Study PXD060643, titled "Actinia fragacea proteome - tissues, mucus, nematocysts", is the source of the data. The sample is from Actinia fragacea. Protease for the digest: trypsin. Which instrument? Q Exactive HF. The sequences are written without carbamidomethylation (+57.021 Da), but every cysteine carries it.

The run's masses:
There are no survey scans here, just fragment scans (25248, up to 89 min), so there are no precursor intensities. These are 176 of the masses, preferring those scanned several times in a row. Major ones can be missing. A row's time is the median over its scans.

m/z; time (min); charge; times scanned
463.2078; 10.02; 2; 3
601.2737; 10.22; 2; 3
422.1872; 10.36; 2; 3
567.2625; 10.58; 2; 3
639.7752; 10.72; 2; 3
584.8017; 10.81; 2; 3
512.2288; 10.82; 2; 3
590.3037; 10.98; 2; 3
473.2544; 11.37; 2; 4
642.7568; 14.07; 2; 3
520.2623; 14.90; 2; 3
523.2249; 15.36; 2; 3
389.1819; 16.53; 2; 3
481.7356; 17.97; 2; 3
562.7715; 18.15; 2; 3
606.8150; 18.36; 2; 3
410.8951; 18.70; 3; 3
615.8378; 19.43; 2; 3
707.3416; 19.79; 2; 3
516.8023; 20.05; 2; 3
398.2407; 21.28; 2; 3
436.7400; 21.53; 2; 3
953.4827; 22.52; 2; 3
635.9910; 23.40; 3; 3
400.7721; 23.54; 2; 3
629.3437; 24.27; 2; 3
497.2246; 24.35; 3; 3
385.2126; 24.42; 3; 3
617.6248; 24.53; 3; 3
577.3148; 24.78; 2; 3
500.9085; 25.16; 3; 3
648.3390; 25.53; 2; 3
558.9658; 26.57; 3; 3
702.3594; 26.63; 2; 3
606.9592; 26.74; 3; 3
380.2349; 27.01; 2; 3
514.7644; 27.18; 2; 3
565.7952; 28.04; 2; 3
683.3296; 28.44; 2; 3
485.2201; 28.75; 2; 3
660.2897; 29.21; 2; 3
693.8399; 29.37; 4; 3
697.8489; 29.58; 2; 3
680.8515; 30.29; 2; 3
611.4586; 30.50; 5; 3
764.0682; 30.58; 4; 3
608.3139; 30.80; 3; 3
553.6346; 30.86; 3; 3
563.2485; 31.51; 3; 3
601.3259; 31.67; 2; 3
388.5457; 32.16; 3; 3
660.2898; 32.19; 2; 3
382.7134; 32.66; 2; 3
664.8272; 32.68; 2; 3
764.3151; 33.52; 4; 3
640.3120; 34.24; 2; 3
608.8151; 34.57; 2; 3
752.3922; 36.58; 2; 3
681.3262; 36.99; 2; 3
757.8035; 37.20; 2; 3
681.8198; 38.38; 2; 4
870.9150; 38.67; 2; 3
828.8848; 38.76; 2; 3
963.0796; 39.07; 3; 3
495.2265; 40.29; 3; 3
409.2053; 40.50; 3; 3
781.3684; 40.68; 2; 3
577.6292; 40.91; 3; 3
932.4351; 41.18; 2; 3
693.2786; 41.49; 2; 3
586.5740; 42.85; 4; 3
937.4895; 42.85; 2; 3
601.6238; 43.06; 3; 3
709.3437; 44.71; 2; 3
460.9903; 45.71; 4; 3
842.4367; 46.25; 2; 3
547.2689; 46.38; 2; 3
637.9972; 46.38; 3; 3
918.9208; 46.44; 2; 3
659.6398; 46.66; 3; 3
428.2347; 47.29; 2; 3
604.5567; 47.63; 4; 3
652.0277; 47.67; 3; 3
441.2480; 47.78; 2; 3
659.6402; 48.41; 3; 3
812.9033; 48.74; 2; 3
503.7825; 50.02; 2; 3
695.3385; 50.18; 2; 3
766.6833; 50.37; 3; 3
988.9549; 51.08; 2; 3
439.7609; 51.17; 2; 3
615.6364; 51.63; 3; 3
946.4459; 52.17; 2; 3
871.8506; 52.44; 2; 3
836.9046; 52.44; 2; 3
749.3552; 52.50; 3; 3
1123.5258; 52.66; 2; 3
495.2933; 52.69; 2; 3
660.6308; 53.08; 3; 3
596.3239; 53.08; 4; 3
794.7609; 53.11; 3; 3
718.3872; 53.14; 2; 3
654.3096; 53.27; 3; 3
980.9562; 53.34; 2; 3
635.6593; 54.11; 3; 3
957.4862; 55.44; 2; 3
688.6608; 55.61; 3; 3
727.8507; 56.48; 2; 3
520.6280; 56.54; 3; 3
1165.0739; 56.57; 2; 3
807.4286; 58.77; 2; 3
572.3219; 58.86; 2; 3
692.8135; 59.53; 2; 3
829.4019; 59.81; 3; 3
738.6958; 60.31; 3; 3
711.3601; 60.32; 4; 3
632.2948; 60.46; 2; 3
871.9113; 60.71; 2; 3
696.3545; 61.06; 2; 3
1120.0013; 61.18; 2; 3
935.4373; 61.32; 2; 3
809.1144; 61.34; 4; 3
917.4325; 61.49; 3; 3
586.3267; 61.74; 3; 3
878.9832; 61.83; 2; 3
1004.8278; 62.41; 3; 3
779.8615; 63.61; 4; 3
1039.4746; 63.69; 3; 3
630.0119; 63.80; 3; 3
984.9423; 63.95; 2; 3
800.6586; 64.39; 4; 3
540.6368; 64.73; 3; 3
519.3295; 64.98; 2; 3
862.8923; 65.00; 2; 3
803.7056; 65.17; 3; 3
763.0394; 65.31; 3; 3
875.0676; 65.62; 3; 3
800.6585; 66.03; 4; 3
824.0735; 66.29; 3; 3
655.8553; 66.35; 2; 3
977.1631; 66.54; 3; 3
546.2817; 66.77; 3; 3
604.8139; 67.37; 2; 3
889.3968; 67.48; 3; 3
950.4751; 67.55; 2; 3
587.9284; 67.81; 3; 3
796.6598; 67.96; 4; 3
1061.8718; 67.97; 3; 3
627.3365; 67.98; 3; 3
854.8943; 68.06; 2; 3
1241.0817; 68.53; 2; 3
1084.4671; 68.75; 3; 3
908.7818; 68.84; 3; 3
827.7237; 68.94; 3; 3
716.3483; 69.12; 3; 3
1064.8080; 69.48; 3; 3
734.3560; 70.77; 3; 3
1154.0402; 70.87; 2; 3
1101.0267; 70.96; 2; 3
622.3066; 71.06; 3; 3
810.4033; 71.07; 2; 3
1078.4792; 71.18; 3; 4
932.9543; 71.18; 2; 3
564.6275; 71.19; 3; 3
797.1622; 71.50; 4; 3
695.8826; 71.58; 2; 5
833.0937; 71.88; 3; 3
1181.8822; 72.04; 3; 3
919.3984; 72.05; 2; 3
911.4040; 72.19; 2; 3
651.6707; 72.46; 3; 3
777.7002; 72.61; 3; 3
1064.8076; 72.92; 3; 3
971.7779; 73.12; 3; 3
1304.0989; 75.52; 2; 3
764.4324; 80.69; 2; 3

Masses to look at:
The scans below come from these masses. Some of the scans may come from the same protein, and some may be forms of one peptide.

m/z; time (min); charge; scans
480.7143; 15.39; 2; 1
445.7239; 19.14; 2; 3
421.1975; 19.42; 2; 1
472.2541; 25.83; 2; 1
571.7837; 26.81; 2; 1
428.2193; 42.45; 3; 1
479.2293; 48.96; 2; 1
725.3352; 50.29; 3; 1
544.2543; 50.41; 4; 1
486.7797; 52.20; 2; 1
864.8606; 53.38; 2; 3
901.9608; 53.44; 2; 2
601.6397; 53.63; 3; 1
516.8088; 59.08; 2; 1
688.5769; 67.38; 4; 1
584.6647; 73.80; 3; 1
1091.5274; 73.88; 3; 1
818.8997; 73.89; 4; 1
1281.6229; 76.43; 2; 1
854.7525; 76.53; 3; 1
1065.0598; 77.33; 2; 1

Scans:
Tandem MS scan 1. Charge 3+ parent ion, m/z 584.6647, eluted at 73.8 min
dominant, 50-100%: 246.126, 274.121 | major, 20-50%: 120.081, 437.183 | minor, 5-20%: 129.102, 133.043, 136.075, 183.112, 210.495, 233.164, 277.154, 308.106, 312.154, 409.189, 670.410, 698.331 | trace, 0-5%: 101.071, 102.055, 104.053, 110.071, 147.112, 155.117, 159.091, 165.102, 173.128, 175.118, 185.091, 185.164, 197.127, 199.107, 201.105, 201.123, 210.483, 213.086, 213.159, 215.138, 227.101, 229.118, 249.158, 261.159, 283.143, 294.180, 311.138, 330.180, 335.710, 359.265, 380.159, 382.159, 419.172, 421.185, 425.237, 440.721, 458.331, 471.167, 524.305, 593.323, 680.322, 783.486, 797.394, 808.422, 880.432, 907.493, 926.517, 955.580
Peaks accounted for: y(1) +K (147.112) | y(3) +LV (359.265) | y(4) +V (458.331) | y(6) +PD (670.410) | y(6)^2 (335.710) | y(7) +L (783.486) | y(9) +TA (955.580) | b(2) +TP (199.107) | b(6) (698.331) | b(7) +V (797.394) | y(1)-H2O (129.102) | b(6)-H2O (680.322) | b(8)-H2O (880.432) | imm Q (101.071) | imm E (102.055)
Assignment: TPEEQIVTALPDVLVK, fairly high, 90%

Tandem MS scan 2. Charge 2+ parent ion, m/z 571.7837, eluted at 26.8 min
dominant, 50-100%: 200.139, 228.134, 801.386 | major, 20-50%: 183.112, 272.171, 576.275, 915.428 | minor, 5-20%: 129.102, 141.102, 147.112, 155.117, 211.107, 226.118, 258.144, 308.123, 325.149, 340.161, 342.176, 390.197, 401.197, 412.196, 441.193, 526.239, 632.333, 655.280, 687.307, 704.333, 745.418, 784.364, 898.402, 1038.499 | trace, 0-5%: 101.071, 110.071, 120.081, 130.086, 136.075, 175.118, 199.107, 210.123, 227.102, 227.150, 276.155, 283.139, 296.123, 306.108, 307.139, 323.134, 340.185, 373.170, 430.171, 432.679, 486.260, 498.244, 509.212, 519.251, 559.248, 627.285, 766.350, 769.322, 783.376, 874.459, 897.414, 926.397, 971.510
Peaks accounted for: y(1) +K (147.112) | y(2) +E (276.155) | y(3) +N (390.197) | y(4) +W (576.275) | y(5) +Q (704.333) | y(6) +P (801.386) | y(6)^2 (401.197) | y(7) +N (915.428) | b(2) +NL (228.134) | b(3) +N (342.176) | y(1)-H2O (129.102) | y(1)-NH3 (130.086) | y(2)-H2O (258.144) | y(3)-NH3 (373.170) | y(4)-NH3 (559.248) | y(5)-NH3 (687.307) | y(6)-H2O (783.376) | y(6)-NH3 (784.364) | y(7)-H2O (897.414) | y(7)-NH3 (898.402) | b(2)-H2O (210.123) | b(2)-NH3 (211.107) | b(3)-NH3 (325.149) | a(2) (200.139) | PQ internal (226.118) | NPQ internal (340.161) | PQW internal (412.196) | WNE internal (430.171) | NPQW internal (526.239) | PQWNE internal (655.280) | imm Q (101.071)
Assignment: NLNPQWNEK, high, 99%

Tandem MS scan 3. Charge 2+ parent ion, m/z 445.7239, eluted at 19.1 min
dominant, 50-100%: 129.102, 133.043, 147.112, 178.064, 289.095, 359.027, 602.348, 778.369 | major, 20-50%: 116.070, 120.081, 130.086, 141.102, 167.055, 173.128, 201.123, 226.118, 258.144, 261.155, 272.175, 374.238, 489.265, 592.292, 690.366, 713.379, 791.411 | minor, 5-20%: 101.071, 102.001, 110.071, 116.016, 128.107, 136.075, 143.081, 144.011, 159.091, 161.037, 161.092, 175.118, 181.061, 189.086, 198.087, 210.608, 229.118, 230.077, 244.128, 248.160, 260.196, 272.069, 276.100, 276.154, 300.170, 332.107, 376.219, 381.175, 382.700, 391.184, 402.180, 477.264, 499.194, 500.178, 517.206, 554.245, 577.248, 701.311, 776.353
Peaks accounted for: y(1) +K (147.112) | y(2) +N (261.155) | y(3) +L (374.238) | y(4) +D (489.265) | y(5) +I (602.348) | b(2) +CQ (289.095) | b(3) +I (402.180) | b(4) +D (517.206) | y(1)-H2O (129.102) | y(1)-NH3 (130.086) | y(2)-NH3 (244.128) | y(6)-NH3 (713.379) | b(2)-NH3 (272.069) | b(4)-H2O (499.194) | b(4)-NH3 (500.178) | a(1) (133.043) | imm Q (101.071)
Assignment: CQIDLNK, high, 99%

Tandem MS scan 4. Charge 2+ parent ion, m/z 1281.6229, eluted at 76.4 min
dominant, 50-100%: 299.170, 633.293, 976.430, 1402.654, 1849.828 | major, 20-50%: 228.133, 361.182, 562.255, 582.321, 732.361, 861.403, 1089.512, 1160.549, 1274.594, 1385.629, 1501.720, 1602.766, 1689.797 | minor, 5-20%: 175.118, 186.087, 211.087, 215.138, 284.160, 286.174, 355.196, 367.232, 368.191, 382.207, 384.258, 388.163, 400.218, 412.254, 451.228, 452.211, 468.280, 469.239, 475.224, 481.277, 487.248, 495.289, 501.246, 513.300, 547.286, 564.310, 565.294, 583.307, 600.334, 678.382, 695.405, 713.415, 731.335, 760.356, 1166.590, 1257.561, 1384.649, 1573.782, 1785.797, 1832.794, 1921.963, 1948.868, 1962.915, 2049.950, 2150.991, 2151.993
Peaks accounted for: y(1) +R (175.118) | y(3) +GE (361.182) | y(4) +N (475.224) | y(5) +S (562.255) | y(6) +A (633.293) | y(7) +V (732.361) | y(8) +E (861.403) | y(9) +D (976.430) | y(10) +L (1089.512) | y(11) +A (1160.549) | y(12) +N (1274.594) | y(13) +Q (1402.654) | y(14) +V (1501.720) | y(15) +T (1602.766) | y(16) +S (1689.797) | y(17) +C (1849.828) | y(18) +I (1962.915) | y(19) +S (2049.950) | y(20) +T (2150.991) | b(2) +LN (228.133) | b(3) +A (299.170) | b(4) +I (412.254) | b(5) +T (513.300) | b(6) +S (600.334) | b(7) +I (713.415) | y(12)-NH3 (1257.561) | y(13)-H2O (1384.649) | y(13)-NH3 (1385.629) | y(17)-NH3 (1832.794) | b(5)-H2O (495.289) | b(6)-H2O (582.321) | b(6)-NH3 (583.307) | b(7)-H2O (695.405) | a(4) (384.258) | NA internal (186.087) | IT internal (215.138) | AIT internal (286.174) | NAIT internal (400.218) | y(20) iso1 (2151.993)
Assignment: LNAITSICSTVQNALDEVASNGER, high, 99%

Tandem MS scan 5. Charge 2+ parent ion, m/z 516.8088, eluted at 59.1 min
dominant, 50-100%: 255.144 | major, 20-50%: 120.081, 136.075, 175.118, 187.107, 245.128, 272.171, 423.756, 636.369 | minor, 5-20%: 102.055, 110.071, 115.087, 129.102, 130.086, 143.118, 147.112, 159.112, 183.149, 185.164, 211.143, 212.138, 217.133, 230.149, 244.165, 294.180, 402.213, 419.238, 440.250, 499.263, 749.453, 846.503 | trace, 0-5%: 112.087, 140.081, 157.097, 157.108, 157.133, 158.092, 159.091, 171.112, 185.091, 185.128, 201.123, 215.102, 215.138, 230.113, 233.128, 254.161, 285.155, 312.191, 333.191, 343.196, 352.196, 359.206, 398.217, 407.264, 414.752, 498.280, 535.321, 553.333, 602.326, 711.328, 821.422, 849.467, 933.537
Peaks accounted for: y(1) +K (147.112) | y(2) +F (294.180) | y(3) +L (407.264) | y(4) +Q (535.321) | y(5) +T (636.369) | y(6) +L (749.453) | y(7) +P (846.503) | y(7)^2 (423.756) | y(8) +S (933.537) | b(2) +VS (187.107) | y(1)-H2O (129.102) | y(1)-NH3 (130.086) | y(7)-H2O^2 (414.752) | a(2) (159.112) | PLT internal (312.191) | LTQ internal (343.196) | PLTQ internal (440.250) | PLTQL internal (553.333) | imm F (120.081)
Assignment: VSPLTQLFK, high, 99%

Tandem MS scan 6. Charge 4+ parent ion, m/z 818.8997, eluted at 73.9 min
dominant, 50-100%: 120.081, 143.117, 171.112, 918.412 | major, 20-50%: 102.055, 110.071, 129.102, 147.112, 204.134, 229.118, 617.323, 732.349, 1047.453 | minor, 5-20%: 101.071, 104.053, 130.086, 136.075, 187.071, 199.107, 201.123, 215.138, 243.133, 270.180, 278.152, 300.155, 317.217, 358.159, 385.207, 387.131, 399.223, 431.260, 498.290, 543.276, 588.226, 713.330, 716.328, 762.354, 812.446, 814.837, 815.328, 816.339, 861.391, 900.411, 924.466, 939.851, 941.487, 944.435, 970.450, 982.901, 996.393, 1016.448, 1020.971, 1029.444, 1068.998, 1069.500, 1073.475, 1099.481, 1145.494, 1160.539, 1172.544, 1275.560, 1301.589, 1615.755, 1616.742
Peaks accounted for: y(1) +K (147.112) | y(2) +G (204.134) | y(3) +L (317.217) | y(4) +N (431.260) | y(6) +GE (617.323) | y(7) +D (732.349) | y(8) +E (861.391) | y(9) +G (918.412) | y(10) +E (1047.453) | y(11) +L (1160.539) | y(12) +D (1275.560) | b(2) +AV (171.112) | b(3) +V (270.180) | b(4) +D (385.207) | b(5) +L (498.290) | b(8) +SNL (812.446) | b(9) +E (941.487) | y(1)-H2O (129.102) | y(1)-NH3 (130.086) | y(5)-NH3 (543.276) | y(10)-H2O (1029.444) | b(9)-NH3 (924.466) | a(2) (143.117) | EG internal (187.071) | PT internal (199.107) | LS internal (201.123) | LE-CO internal (215.138) | DL internal (229.118) | LE internal (243.133) | LEG internal (300.155) | EVE internal (358.159) | PTEME internal (588.226) | imm E (102.055) | imm M (104.053)
Assignment: AVVDLSNLEVEKPTEMELDLEGEDGENLGK, high, 99%

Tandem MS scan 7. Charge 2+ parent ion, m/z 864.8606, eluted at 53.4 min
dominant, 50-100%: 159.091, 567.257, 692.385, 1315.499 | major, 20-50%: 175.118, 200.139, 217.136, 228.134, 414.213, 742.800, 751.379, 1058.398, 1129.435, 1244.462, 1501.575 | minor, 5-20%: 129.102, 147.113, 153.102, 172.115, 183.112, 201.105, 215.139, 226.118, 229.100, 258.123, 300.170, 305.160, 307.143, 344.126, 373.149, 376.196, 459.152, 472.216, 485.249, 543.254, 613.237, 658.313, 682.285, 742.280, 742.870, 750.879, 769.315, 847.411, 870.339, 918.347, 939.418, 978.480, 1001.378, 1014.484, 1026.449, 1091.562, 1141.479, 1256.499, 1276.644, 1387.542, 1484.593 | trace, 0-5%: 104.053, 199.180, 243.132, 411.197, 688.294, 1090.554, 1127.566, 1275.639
Peaks accounted for: y(1) +K (147.113) | y(2) +C (307.143) | y(4) +PY (567.257) | y(5) +D (682.285) | y(6) +S (769.315) | y(8) +GL (939.418) | y(9) +S (1026.449) | y(10) +D (1141.479) | y(11) +D (1256.499) | y(12) +M (1387.542) | y(13) +P (1484.593) | y(13)^2 (742.800) | y(1)-H2O (129.102) | a(2) (217.136) | PMD internal (344.126) | PMDD internal (459.152) | imm M (104.053)
Assignment: MIPMDDSGLSDPYCK, fairly high, 90%

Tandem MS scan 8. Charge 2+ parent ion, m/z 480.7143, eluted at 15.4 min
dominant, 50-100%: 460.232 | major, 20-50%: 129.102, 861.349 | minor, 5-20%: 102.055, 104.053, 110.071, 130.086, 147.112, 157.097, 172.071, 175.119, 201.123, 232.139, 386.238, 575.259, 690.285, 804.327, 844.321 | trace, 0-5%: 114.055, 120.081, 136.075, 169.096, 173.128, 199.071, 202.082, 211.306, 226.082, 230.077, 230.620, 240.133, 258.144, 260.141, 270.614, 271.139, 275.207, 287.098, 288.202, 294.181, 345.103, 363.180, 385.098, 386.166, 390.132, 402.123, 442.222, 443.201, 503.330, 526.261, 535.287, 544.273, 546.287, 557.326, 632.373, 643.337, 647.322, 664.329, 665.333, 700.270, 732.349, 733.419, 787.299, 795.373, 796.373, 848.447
Peaks accounted for: y(1) +R (175.119) | y(2) +G (232.139) | y(3) +M (363.180) | y(4) +P (460.232) | y(4)^2 (230.620) | y(5) +D (575.259) | y(6) +D (690.285) | y(7) +N (804.327) | y(8) +G (861.349) | b(2) +VG (157.097) | b(3) +N (271.139) | b(4) +D (386.166) | y(4)-H2O (442.222) | y(4)-NH3 (443.201) | y(7)-NH3 (787.299) | y(8)-NH3 (844.321) | a(2) (129.102) | GN internal (172.071) | ND-CO internal (202.082) | ND internal (230.077) | GND internal (287.098) | NDD internal (345.103) | GNDD internal (402.123) | imm M (104.053)
Assignment: VGNDDPMGR, high, 99%

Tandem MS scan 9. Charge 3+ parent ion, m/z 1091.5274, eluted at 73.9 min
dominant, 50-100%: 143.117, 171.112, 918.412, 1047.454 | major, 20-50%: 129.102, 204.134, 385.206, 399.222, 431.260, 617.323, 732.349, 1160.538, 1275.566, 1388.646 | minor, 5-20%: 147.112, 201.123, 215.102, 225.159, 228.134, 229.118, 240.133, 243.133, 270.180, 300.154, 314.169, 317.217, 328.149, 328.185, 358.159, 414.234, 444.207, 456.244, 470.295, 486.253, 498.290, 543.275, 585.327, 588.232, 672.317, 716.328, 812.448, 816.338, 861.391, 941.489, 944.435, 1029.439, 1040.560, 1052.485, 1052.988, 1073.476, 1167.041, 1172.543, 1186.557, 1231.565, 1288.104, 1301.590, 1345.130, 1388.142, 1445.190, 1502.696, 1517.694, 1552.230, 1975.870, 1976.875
Same neutral mass as scan 6, in a different charge state and at about the same time. Recurring here: that scan's y(4), y(6), y(7), y(8), y(9), y(10), y(11) and y(12).
Peaks accounted for: y(1) +K (147.112) | y(2) +G (204.134) | y(3) +L (317.217) | y(4) +N (431.260) | y(6) +GE (617.323) | y(7) +D (732.349) | y(8) +E (861.391) | y(9) +G (918.412) | y(10) +E (1047.454) | y(11) +L (1160.538) | y(12) +D (1275.566) | y(13) +L (1388.646) | y(14) +E (1517.694) | y(18) (1975.870) | y(19)^2 +K (1052.485) | y(25)^2 (1388.142) | b(2) +AV (171.112) | b(3) +V (270.180) | b(4) +D (385.206) | b(5) +L (498.290) | b(6) +S (585.327) | b(8) +NL (812.448) | b(9) +E (941.489) | b(10) +V (1040.560) | y(1)-H2O (129.102) | y(4)-NH3 (414.234) | y(5)-NH3 (543.275) | y(10)-H2O (1029.439) | a(2) (143.117) | a(5) (470.295) | LS internal (201.123) | VD internal (215.102) | NL internal (228.134) | DL internal (229.118) | LE internal (243.133) | LEG internal (300.154) | VVD internal (314.169) | PTE internal (328.149) | VDL internal (328.185) | EVE internal (358.159) | SNLE internal (444.207) | NLEV internal (456.244) | EVEK internal (486.253) | PTEME internal (588.232) | y(19)^2 iso1 (1052.988) | y(18) iso1 (1976.875)
Assignment: AVVDLSNLEVEKPTEMELDLEGEDGENLGK, high, 99%

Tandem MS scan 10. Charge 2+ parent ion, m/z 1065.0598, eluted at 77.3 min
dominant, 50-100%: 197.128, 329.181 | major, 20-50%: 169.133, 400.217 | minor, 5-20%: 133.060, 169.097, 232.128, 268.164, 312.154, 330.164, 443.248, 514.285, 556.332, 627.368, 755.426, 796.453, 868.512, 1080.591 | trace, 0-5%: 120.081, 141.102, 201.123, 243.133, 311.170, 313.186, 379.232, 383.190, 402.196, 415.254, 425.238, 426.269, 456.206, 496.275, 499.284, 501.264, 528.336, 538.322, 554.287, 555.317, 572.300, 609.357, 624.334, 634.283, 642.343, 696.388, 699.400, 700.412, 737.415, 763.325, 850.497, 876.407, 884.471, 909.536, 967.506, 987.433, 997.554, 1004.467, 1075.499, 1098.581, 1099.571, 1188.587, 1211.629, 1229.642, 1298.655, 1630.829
Peaks accounted for: no assignments
Assignment: no confident match

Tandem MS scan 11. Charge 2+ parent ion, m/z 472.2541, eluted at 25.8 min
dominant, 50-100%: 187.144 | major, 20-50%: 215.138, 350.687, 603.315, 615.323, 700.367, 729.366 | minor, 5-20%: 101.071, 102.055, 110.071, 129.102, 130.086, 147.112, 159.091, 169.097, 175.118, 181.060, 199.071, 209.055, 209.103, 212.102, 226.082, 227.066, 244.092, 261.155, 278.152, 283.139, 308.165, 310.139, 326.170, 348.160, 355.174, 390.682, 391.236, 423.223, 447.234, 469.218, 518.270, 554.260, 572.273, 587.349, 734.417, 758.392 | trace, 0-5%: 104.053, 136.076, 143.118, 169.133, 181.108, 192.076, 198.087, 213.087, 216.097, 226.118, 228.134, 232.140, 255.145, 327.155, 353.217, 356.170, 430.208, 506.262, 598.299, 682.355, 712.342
Peaks accounted for: y(1) +K (147.112) | y(2) +N (261.155) | y(3) +W (447.234) | y(4) +A (518.270) | y(5) +P (615.323) | y(5)^2 (308.165) | y(6) +N (729.366) | b(2) +TL (215.138) | y(1)-H2O (129.102) | y(1)-NH3 (130.086) | y(3)-NH3 (430.208) | y(5)-NH3 (598.299) | y(6)-NH3 (712.342) | a(2) (187.144) | NPA internal (283.139) | PAW internal (355.174) | NPAW internal (469.218) | imm W (159.091)
Assignment: TLNPAWNK, high, 99%

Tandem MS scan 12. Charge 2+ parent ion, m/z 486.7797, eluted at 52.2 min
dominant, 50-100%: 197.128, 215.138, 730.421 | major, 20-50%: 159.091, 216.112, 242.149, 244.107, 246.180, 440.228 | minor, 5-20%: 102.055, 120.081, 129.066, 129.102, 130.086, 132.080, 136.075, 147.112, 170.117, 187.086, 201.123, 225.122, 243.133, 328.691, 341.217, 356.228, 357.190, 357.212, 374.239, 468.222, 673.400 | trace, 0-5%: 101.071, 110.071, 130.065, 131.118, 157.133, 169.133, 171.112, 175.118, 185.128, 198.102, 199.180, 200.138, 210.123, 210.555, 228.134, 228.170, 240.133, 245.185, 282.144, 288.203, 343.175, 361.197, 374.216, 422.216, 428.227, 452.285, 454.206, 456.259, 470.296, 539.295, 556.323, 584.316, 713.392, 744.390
Peaks accounted for: y(1) +K (147.112) | y(2) +V (246.180) | y(3) +Q (374.239) | y(5) +WL (673.400) | y(6) +G (730.421) | b(2) +EI (243.133) | y(1)-H2O (129.102) | y(1)-NH3 (130.086) | y(2)-H2O (228.170) | y(3)-H2O (356.228) | y(3)-NH3 (357.212) | y(4)-NH3 (470.296) | y(5)-NH3^2 (328.691) | y(6)-NH3 (713.392) | b(2)-H2O (225.122) | b(3)-H2O (282.144) | b(4)-H2O (468.222) | a(1) (102.055) | a(2) (215.138) | IG internal (171.112) | QV-CO internal (200.138) | GW-CO internal (216.112) | QV internal (228.134) | LQ internal (242.149) | GW internal (244.107) | LQV internal (341.217) | IGW internal (357.190) | WLQ internal (428.227) | imm Q (101.071) | imm W (159.091)
Assignment: EIGWLQVK, high, 99%

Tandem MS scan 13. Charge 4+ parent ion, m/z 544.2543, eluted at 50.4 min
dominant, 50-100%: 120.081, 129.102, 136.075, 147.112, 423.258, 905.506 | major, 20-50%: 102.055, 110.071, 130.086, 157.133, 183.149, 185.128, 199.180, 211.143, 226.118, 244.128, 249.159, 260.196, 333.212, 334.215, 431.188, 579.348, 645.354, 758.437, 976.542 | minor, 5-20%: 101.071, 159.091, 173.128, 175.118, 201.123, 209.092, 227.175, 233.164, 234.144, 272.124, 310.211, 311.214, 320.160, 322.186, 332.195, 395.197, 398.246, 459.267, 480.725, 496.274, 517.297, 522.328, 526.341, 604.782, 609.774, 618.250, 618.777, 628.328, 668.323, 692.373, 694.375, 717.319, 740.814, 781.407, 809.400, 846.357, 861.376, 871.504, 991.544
Peaks accounted for: y(1) +K (147.112) | y(2) +L (260.196) | y(3) +Y (423.258) | y(4) +V (522.328) | y(5) +G (579.348) | y(6) +D (694.375) | y(7) +D (809.400) | b(2) +DK (244.128) | b(7) (861.376) | b(7)^2 (431.188) | b(8)^2 +V (480.725) | b(10)^2 +EF (618.777) | b(12)^2 +ED (740.814) | y(1)-H2O (129.102) | y(1)-NH3 (130.086) | b(2)-H2O (226.118) | b(5)-H2O^2 (272.124) | b(10)-H2O^2 (609.774) | GVY internal (320.160) | imm E (102.055) | imm H (110.071) | imm F (120.081) | imm Y (136.075)
Assignment: DKTDTYHVEFEDDGVYLK, high, 99%

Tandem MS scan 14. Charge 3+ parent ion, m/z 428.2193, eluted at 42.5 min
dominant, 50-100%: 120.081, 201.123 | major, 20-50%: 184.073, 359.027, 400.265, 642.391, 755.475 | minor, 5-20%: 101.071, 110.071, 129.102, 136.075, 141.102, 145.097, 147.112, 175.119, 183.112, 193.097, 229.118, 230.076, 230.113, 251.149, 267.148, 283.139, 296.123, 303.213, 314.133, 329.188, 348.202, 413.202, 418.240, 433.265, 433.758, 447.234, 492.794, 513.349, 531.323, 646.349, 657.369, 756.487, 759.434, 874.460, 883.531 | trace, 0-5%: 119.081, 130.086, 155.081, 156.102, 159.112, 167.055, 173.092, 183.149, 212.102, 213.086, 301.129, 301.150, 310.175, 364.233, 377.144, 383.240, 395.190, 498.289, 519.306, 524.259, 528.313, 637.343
Peaks accounted for: y(1) +K (147.112) | y(2) +R (303.213) | y(3) +D (418.240) | y(4) +I (531.323) | y(5) +D (646.349) | y(6) +L (759.434) | y(7) +D (874.460) | y(1)-H2O (129.102) | y(1)-NH3 (130.086) | a(2) (267.148) | FND internal (377.144) | imm F (120.081)
Assignment: FFNDLDIDRK, high, 99%
Apparently also in the isolation window: DLATQLEIPKR [z=3] - y(1) (175.119) | b(2) (229.118) | y(3) (400.265) | y(4) (513.349) | y(5) (642.391) | y(6) (755.475) | y(7) (883.531)

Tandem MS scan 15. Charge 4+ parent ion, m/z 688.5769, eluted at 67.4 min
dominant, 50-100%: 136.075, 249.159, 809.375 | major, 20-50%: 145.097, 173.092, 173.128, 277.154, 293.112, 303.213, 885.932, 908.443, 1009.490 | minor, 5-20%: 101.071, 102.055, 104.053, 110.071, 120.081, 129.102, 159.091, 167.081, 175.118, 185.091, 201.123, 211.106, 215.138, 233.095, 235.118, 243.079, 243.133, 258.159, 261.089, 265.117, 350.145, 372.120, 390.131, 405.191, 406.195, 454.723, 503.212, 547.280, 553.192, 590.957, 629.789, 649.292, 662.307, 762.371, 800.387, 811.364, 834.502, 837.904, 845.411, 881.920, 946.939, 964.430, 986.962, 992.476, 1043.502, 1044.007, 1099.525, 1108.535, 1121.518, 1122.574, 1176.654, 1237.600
Peaks accounted for: y(1) +R (175.118) | y(2) +K (303.213) | y(4) +ED (547.280) | y(5) +D (662.307) | y(6) +F (809.375) | y(6)^2 (405.191) | y(7) +V (908.443) | y(7)^2 (454.723) | y(8) +T (1009.490) | y(9) +I (1122.574) | y(10) +D (1237.600) | y(15)^2 (885.932) | y(15)^3 (590.957) | y(17)^2 +SD (986.962) | y(18)^2 +I (1043.502) | b(2) +IY (277.154) | b(3) +E (406.195) | a(2) (249.159) | IS-CO internal (173.128) | IS internal (201.123) | IT internal (215.138) | EM-CO internal (233.095) | PH internal (235.118) | EM-H2O internal (243.079) | EI internal (243.133) | EM internal (261.089) | YE-CO internal (265.117) | YE internal (293.112) | DPH internal (350.145) | EME-H2O internal (372.120) | EME internal (390.131) | EMEI internal (503.212) | YEME internal (553.192) | PHDALD internal (649.292) | imm E (102.055) | imm M (104.053) | imm H (110.071) | imm F (120.081) | imm Y (136.075) | y(18)^2 iso1 (1044.007)
Assignment: IYEMEISDPHDALDITVFDEDKR, high, 99%

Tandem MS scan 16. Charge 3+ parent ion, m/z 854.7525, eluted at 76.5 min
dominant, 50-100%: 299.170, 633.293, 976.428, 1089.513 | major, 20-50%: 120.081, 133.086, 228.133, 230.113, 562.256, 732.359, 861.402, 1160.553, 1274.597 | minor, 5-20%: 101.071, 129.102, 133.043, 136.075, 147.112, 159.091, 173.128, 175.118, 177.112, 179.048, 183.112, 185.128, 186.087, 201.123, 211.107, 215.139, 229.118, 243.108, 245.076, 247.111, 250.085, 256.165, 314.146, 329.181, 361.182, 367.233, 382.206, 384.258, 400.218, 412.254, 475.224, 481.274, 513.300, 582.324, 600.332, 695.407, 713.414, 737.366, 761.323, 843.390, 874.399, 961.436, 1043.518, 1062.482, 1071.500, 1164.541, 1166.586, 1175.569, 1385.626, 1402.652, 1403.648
The same neutral mass as scan 4, in a different charge state and at about the same time. Recurring here: scan 4's y(6), y(7), y(8), y(9), y(10), y(11), y(12) and y(13).
Peaks accounted for: y(1) +R (175.118) | y(3) +GE (361.182) | y(4) +N (475.224) | y(5) +S (562.256) | y(6) +A (633.293) | y(7) +V (732.359) | y(8) +E (861.402) | y(9) +D (976.428) | y(10) +L (1089.513) | y(11) +A (1160.553) | y(12) +N (1274.597) | y(13) +Q (1402.652) | b(2) +LN (228.133) | b(3) +A (299.170) | b(4) +I (412.254) | b(5) +T (513.300) | b(6) +S (600.332) | b(7) +I (713.414) | y(8)-H2O (843.390) | y(10)-H2O (1071.500) | y(13)-NH3 (1385.626) | b(2)-NH3 (211.107) | b(6)-H2O (582.324) | b(7)-H2O (695.407) | b(10)-H2O (1043.518) | a(4) (384.258) | SI-CO internal (173.128) | SI-H2O internal (183.112) | AI internal (185.128) | NA internal (186.087) | SI internal (201.123) | IT internal (215.139) | LD internal (229.118) | QN internal (243.108) | DE internal (245.076) | QNA internal (314.146) | TVQ internal (329.181) | NAIT internal (400.218) | imm Q (101.071) | imm C(cam) (133.043) | y(13) iso1 (1403.648)
Assignment: LNAITSICSTVQNALDEVASNGER, high, 99%

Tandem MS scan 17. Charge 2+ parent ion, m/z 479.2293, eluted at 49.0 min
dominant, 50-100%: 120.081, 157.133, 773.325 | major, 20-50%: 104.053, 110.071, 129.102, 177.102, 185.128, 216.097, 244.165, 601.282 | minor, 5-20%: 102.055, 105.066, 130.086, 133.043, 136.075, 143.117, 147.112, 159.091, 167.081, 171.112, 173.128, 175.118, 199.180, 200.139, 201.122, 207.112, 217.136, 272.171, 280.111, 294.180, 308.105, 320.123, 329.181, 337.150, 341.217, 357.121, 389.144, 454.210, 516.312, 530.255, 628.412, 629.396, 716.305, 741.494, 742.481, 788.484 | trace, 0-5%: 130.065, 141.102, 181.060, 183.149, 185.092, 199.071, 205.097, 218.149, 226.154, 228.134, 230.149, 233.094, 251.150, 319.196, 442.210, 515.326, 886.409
Peaks accounted for: y(1) +K (147.112) | y(2) +F (294.180) | y(3) +C (454.210) | y(4) +F (601.282) | y(5) +D (716.305) | y(6) +G (773.325) | y(7) +L (886.409) | b(2) +AL (185.128) | y(1)-H2O (129.102) | y(1)-NH3 (130.086) | a(2) (157.133) | LG-CO internal (143.117) | LG internal (171.112) | FC-CO internal (280.111) | FC internal (308.105) | GDF internal (320.123) | imm F (120.081) | imm C(cam) (133.043)
Assignment: ALGDFCFK, high, 99%
Apparently also in the isolation window: SQLLLLDR [z=2] - y(1) (175.118) | b(2) (216.097) | b(3) (329.181) | y(4) (516.312) | y(5) (629.396) | y(6) (742.481)

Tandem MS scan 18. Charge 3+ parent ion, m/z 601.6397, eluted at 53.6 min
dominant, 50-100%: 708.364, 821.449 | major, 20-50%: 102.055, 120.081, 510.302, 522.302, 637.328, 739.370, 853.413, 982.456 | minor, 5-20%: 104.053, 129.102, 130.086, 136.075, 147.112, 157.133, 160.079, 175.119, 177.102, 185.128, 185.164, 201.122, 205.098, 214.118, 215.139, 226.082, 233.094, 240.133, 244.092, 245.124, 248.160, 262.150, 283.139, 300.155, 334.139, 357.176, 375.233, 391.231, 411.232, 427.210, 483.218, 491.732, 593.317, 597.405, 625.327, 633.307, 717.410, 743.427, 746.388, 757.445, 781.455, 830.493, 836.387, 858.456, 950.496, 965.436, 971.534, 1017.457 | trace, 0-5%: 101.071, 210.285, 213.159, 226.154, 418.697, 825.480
Peaks accounted for: y(1) +R (175.119) | y(2) +S (262.150) | y(3) +L (375.233) | y(4) +F (522.302) | y(5) +D (637.328) | y(6) +A (708.364) | y(7) +L (821.449) | y(8) +E (950.496) | b(2) +KP (226.154) | b(4) +NA (411.232) | b(5) +V (510.302) | b(6) +D (625.327) | b(7) +N (739.370) | b(8) +N (853.413) | b(8)^2 (427.210) | b(9) +E (982.456) | b(9)^2 (491.732) | y(2)-NH3 (245.124) | b(8)-NH3 (836.387) | b(8)-NH3^2 (418.697) | b(9)-NH3 (965.436) | b(9)-NH3^2 (483.218) | LA-CO internal (157.133) | LA internal (185.128) | LS internal (201.122) | NE-H2O internal (226.082) | NE internal (244.092) | PNA internal (283.139) | LAD internal (300.155) | ADF internal (334.139) | NEL internal (357.176) | imm E (102.055) | imm F (120.081)
Assignment: KPNAVDNNELADFLSR, high, 99%

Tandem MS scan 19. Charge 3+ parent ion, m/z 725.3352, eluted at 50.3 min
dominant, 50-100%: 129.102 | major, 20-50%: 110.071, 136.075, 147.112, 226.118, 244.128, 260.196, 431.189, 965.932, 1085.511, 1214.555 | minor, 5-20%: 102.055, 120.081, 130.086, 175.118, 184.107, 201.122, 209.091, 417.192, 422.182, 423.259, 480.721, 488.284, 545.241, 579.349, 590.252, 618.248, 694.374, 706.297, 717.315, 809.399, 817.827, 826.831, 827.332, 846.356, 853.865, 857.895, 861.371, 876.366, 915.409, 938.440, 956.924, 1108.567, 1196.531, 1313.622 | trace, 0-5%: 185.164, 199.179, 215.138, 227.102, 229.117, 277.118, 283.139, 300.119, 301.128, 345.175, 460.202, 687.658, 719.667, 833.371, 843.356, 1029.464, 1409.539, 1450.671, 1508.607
The same neutral mass as scan 13, at another charge and at about the same time. The peaks in common include scan 13's b(7)^2, b(8)^2, y(1), y(2), y(3), y(5), y(6) and y(7).
Peaks accounted for: y(1) +K (147.112) | y(2) +L (260.196) | y(3) +Y (423.259) | y(5) +GV (579.349) | y(6) +D (694.374) | y(7) +D (809.399) | y(8) +E (938.440) | y(9) +F (1085.511) | y(10) +E (1214.555) | y(11) +V (1313.622) | y(12) +H (1450.671) | y(14)^2 +TY (857.895) | y(15)^2 +D (915.409) | y(16)^2 +T (965.932) | b(2) +DK (244.128) | b(3) +T (345.175) | b(4) +D (460.202) | b(7) +TYH (861.371) | b(7)^2 (431.189) | b(8)^2 +V (480.721) | b(9)^2 +E (545.241) | b(14)^2 (826.831) | b(15)^2 +V (876.366) | y(1)-H2O (129.102) | y(1)-NH3 (130.086) | y(10)-H2O (1196.531) | y(16)-H2O^2 (956.924) | b(2)-H2O (226.118) | b(2)-NH3 (227.102) | b(6)-H2O (706.297) | b(7)-H2O (843.356) | b(7)-H2O^2 (422.182) | b(14)-H2O^2 (817.827) | a(7) (833.371) | VE-CO internal (201.122) | VE internal (229.117) | EF internal (277.118) | YH internal (301.128) | imm E (102.055) | imm H (110.071) | imm F (120.081) | imm Y (136.075) | b(14)^2 iso1 (827.332)
Assignment: DKTDTYHVEFEDDGVYLK, high, 99%

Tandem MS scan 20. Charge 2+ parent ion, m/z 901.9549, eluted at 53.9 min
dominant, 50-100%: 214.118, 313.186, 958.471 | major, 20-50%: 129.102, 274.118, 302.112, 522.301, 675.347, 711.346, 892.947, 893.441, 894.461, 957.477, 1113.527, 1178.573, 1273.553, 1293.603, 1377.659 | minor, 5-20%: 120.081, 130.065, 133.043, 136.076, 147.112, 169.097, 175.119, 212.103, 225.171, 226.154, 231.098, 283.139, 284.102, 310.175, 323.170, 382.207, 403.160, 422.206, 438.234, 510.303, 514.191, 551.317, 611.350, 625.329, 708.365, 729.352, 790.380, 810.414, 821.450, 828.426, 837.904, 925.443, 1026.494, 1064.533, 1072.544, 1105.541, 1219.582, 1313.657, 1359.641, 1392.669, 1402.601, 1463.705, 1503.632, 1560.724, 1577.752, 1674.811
Same neutral mass as scan 18, at another charge and at about the same time. The peaks in common include that scan's b(2), b(5), b(6), y(1), y(4), y(6) and y(7).
Peaks accounted for: y(1) +R (175.119) | y(4) +FLS (522.301) | y(6) +AD (708.365) | y(7) +L (821.450) | y(9) +NE (1064.533) | y(10) +N (1178.573) | y(11) +D (1293.603) | y(12) +V (1392.669) | y(13) +A (1463.705) | y(14) +N (1577.752) | y(15) +P (1674.811) | y(15)^2 (837.904) | b(2) +KP (226.154) | b(5) +NAV (510.303) | b(6) +D (625.329) | y(14)-NH3 (1560.724) | b(3)-NH3 (323.170) | p-H2O^2 (892.947) | p-NH3^2 (893.441) | PNA internal (283.139) | PNAV internal (382.207) | imm F (120.081)
Assignment: KPNAVDNNELADFLSR, high, 99%

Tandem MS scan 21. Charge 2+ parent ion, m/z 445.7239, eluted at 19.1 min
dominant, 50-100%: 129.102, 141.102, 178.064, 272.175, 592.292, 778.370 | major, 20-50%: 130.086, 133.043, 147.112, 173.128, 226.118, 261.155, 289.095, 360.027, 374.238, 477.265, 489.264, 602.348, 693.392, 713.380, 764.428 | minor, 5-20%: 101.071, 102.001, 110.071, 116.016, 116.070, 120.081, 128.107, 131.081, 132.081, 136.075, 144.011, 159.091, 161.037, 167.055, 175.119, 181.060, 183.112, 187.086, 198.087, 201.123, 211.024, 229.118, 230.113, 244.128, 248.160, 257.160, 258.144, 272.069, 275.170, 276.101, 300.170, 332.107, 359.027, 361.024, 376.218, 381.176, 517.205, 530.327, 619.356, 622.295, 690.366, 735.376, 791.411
The same precursor as scan 3 and at about the same time. Shared peaks include scan 3's b(2), b(4), y(1), y(2), y(3), y(4) and y(5).
Peaks accounted for: y(1) +K (147.112) | y(2) +N (261.155) | y(3) +L (374.238) | y(4) +D (489.264) | y(5) +I (602.348) | b(2) +CQ (289.095) | b(4) +ID (517.205) | y(1)-H2O (129.102) | y(1)-NH3 (130.086) | y(2)-NH3 (244.128) | y(6)-NH3 (713.380) | b(2)-NH3 (272.069) | a(1) (133.043) | imm Q (101.071)
Assignment: CQIDLNK, high, 99%

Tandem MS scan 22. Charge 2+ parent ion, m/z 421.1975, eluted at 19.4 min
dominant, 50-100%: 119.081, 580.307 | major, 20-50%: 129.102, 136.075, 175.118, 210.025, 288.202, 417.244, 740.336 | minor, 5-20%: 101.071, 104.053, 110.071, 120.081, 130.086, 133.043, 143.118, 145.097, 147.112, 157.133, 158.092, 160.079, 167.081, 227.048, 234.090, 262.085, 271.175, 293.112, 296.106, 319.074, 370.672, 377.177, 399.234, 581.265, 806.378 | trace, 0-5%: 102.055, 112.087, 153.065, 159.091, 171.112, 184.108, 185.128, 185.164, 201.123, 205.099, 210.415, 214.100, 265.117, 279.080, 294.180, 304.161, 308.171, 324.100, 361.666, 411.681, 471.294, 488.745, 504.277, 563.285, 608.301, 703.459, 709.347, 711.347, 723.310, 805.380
Peaks accounted for: no assignments
Assignment: unidentified

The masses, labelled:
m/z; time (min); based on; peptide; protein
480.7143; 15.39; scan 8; VGNDDPMGR; Multiple C2 and transmembrane domain-containing protein 1-like isoform X1 (A0A6P8HV89)
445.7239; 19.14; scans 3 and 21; CQIDLNK; Multiple C2 and transmembrane domain-containing protein 1-like isoform X1 (A0A6P8HV89)
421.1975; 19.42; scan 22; unassigned; -
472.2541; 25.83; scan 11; TLNPAWNK; Multiple C2 and transmembrane domain-containing protein 1-like isoform X1 (A0A6P8HV89)
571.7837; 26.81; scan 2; NLNPQWNEK; Multiple C2 and transmembrane domain-containing protein 1-like isoform X1 (A0A6P8HV89)
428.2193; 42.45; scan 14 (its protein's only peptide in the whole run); FFNDLDIDRK; Adipocyte plasma membrane-associated protein-like (A0A6P8IXU7) (rests on one peptide)
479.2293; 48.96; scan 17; ALGDFCFK; protein-serine/threonine phosphatase (A0A6P8HB30)
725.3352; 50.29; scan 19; DKTDTYHVEFEDDGVYLK; Multiple C2 and transmembrane domain-containing protein 1-like isoform X1 (A0A6P8HV89)
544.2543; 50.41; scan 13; DKTDTYHVEFEDDGVYLK; Multiple C2 and transmembrane domain-containing protein 1-like isoform X1 (A0A6P8HV89)
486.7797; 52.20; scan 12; EIGWLQVK; Multiple C2 and transmembrane domain-containing protein 1-like isoform X1 (A0A6P8HV89)
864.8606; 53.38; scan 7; MIPMDDSGLSDPYCK; Multiple C2 and transmembrane domain-containing protein 1-like isoform X1 (A0A6P8HV89)
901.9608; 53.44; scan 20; KPNAVDNNELADFLSR; Multiple C2 and transmembrane domain-containing protein 1-like isoform X1 (A0A6P8HV89)
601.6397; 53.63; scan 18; KPNAVDNNELADFLSR; Multiple C2 and transmembrane domain-containing protein 1-like isoform X1 (A0A6P8HV89)
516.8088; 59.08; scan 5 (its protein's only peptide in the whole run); VSPLTQLFK; Uncharacterized protein LOC116299956 (A0A6P8IBA3) (rests on one peptide)
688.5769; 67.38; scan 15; IYEMEISDPHDALDITVFDEDKR; Multiple C2 and transmembrane domain-containing protein 1-like isoform X1 (A0A6P8HV89)
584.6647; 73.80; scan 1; TPEEQIVTALPDVLVK; protein-serine/threonine phosphatase (A0A6P8HB30)
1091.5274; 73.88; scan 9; AVVDLSNLEVEKPTEMELDLEGEDGENLGK; Multiple C2 and transmembrane domain-containing protein 1-like isoform X1 (A0A6P8HV89)
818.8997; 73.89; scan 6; AVVDLSNLEVEKPTEMELDLEGEDGENLGK; Multiple C2 and transmembrane domain-containing protein 1-like isoform X1 (A0A6P8HV89)
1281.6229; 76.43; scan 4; LNAITSICSTVQNALDEVASNGER; Multiple C2 and transmembrane domain-containing protein 1-like isoform X1 (A0A6P8HV89)
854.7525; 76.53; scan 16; LNAITSICSTVQNALDEVASNGER; Multiple C2 and transmembrane domain-containing protein 1-like isoform X1 (A0A6P8HV89)
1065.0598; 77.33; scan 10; unassigned; -

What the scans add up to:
- Scans 1 and 17: 2 peptides of protein-serine/threonine phosphatase (LOC116287342, A0A6P8HB30, Actinia tenebrosa). These scans cover residues 186-193 and 199-214 of its 318 residues.
- Scans 2, 3, 4, 6, 7, 8, 9, 11, 12, 13, 15, 16, 18, 19, 20 and 21: 11 peptides of Multiple C2 and transmembrane domain-containing protein 1-like isoform X1 (LOC116295532, A0A6P8HV89, Actinia tenebrosa). These scans cover residues 95-112, 142-150, 172-210, 267-281, 336-342, 408-415, 452-482, 672-695 and 745-760 of its 786 residues.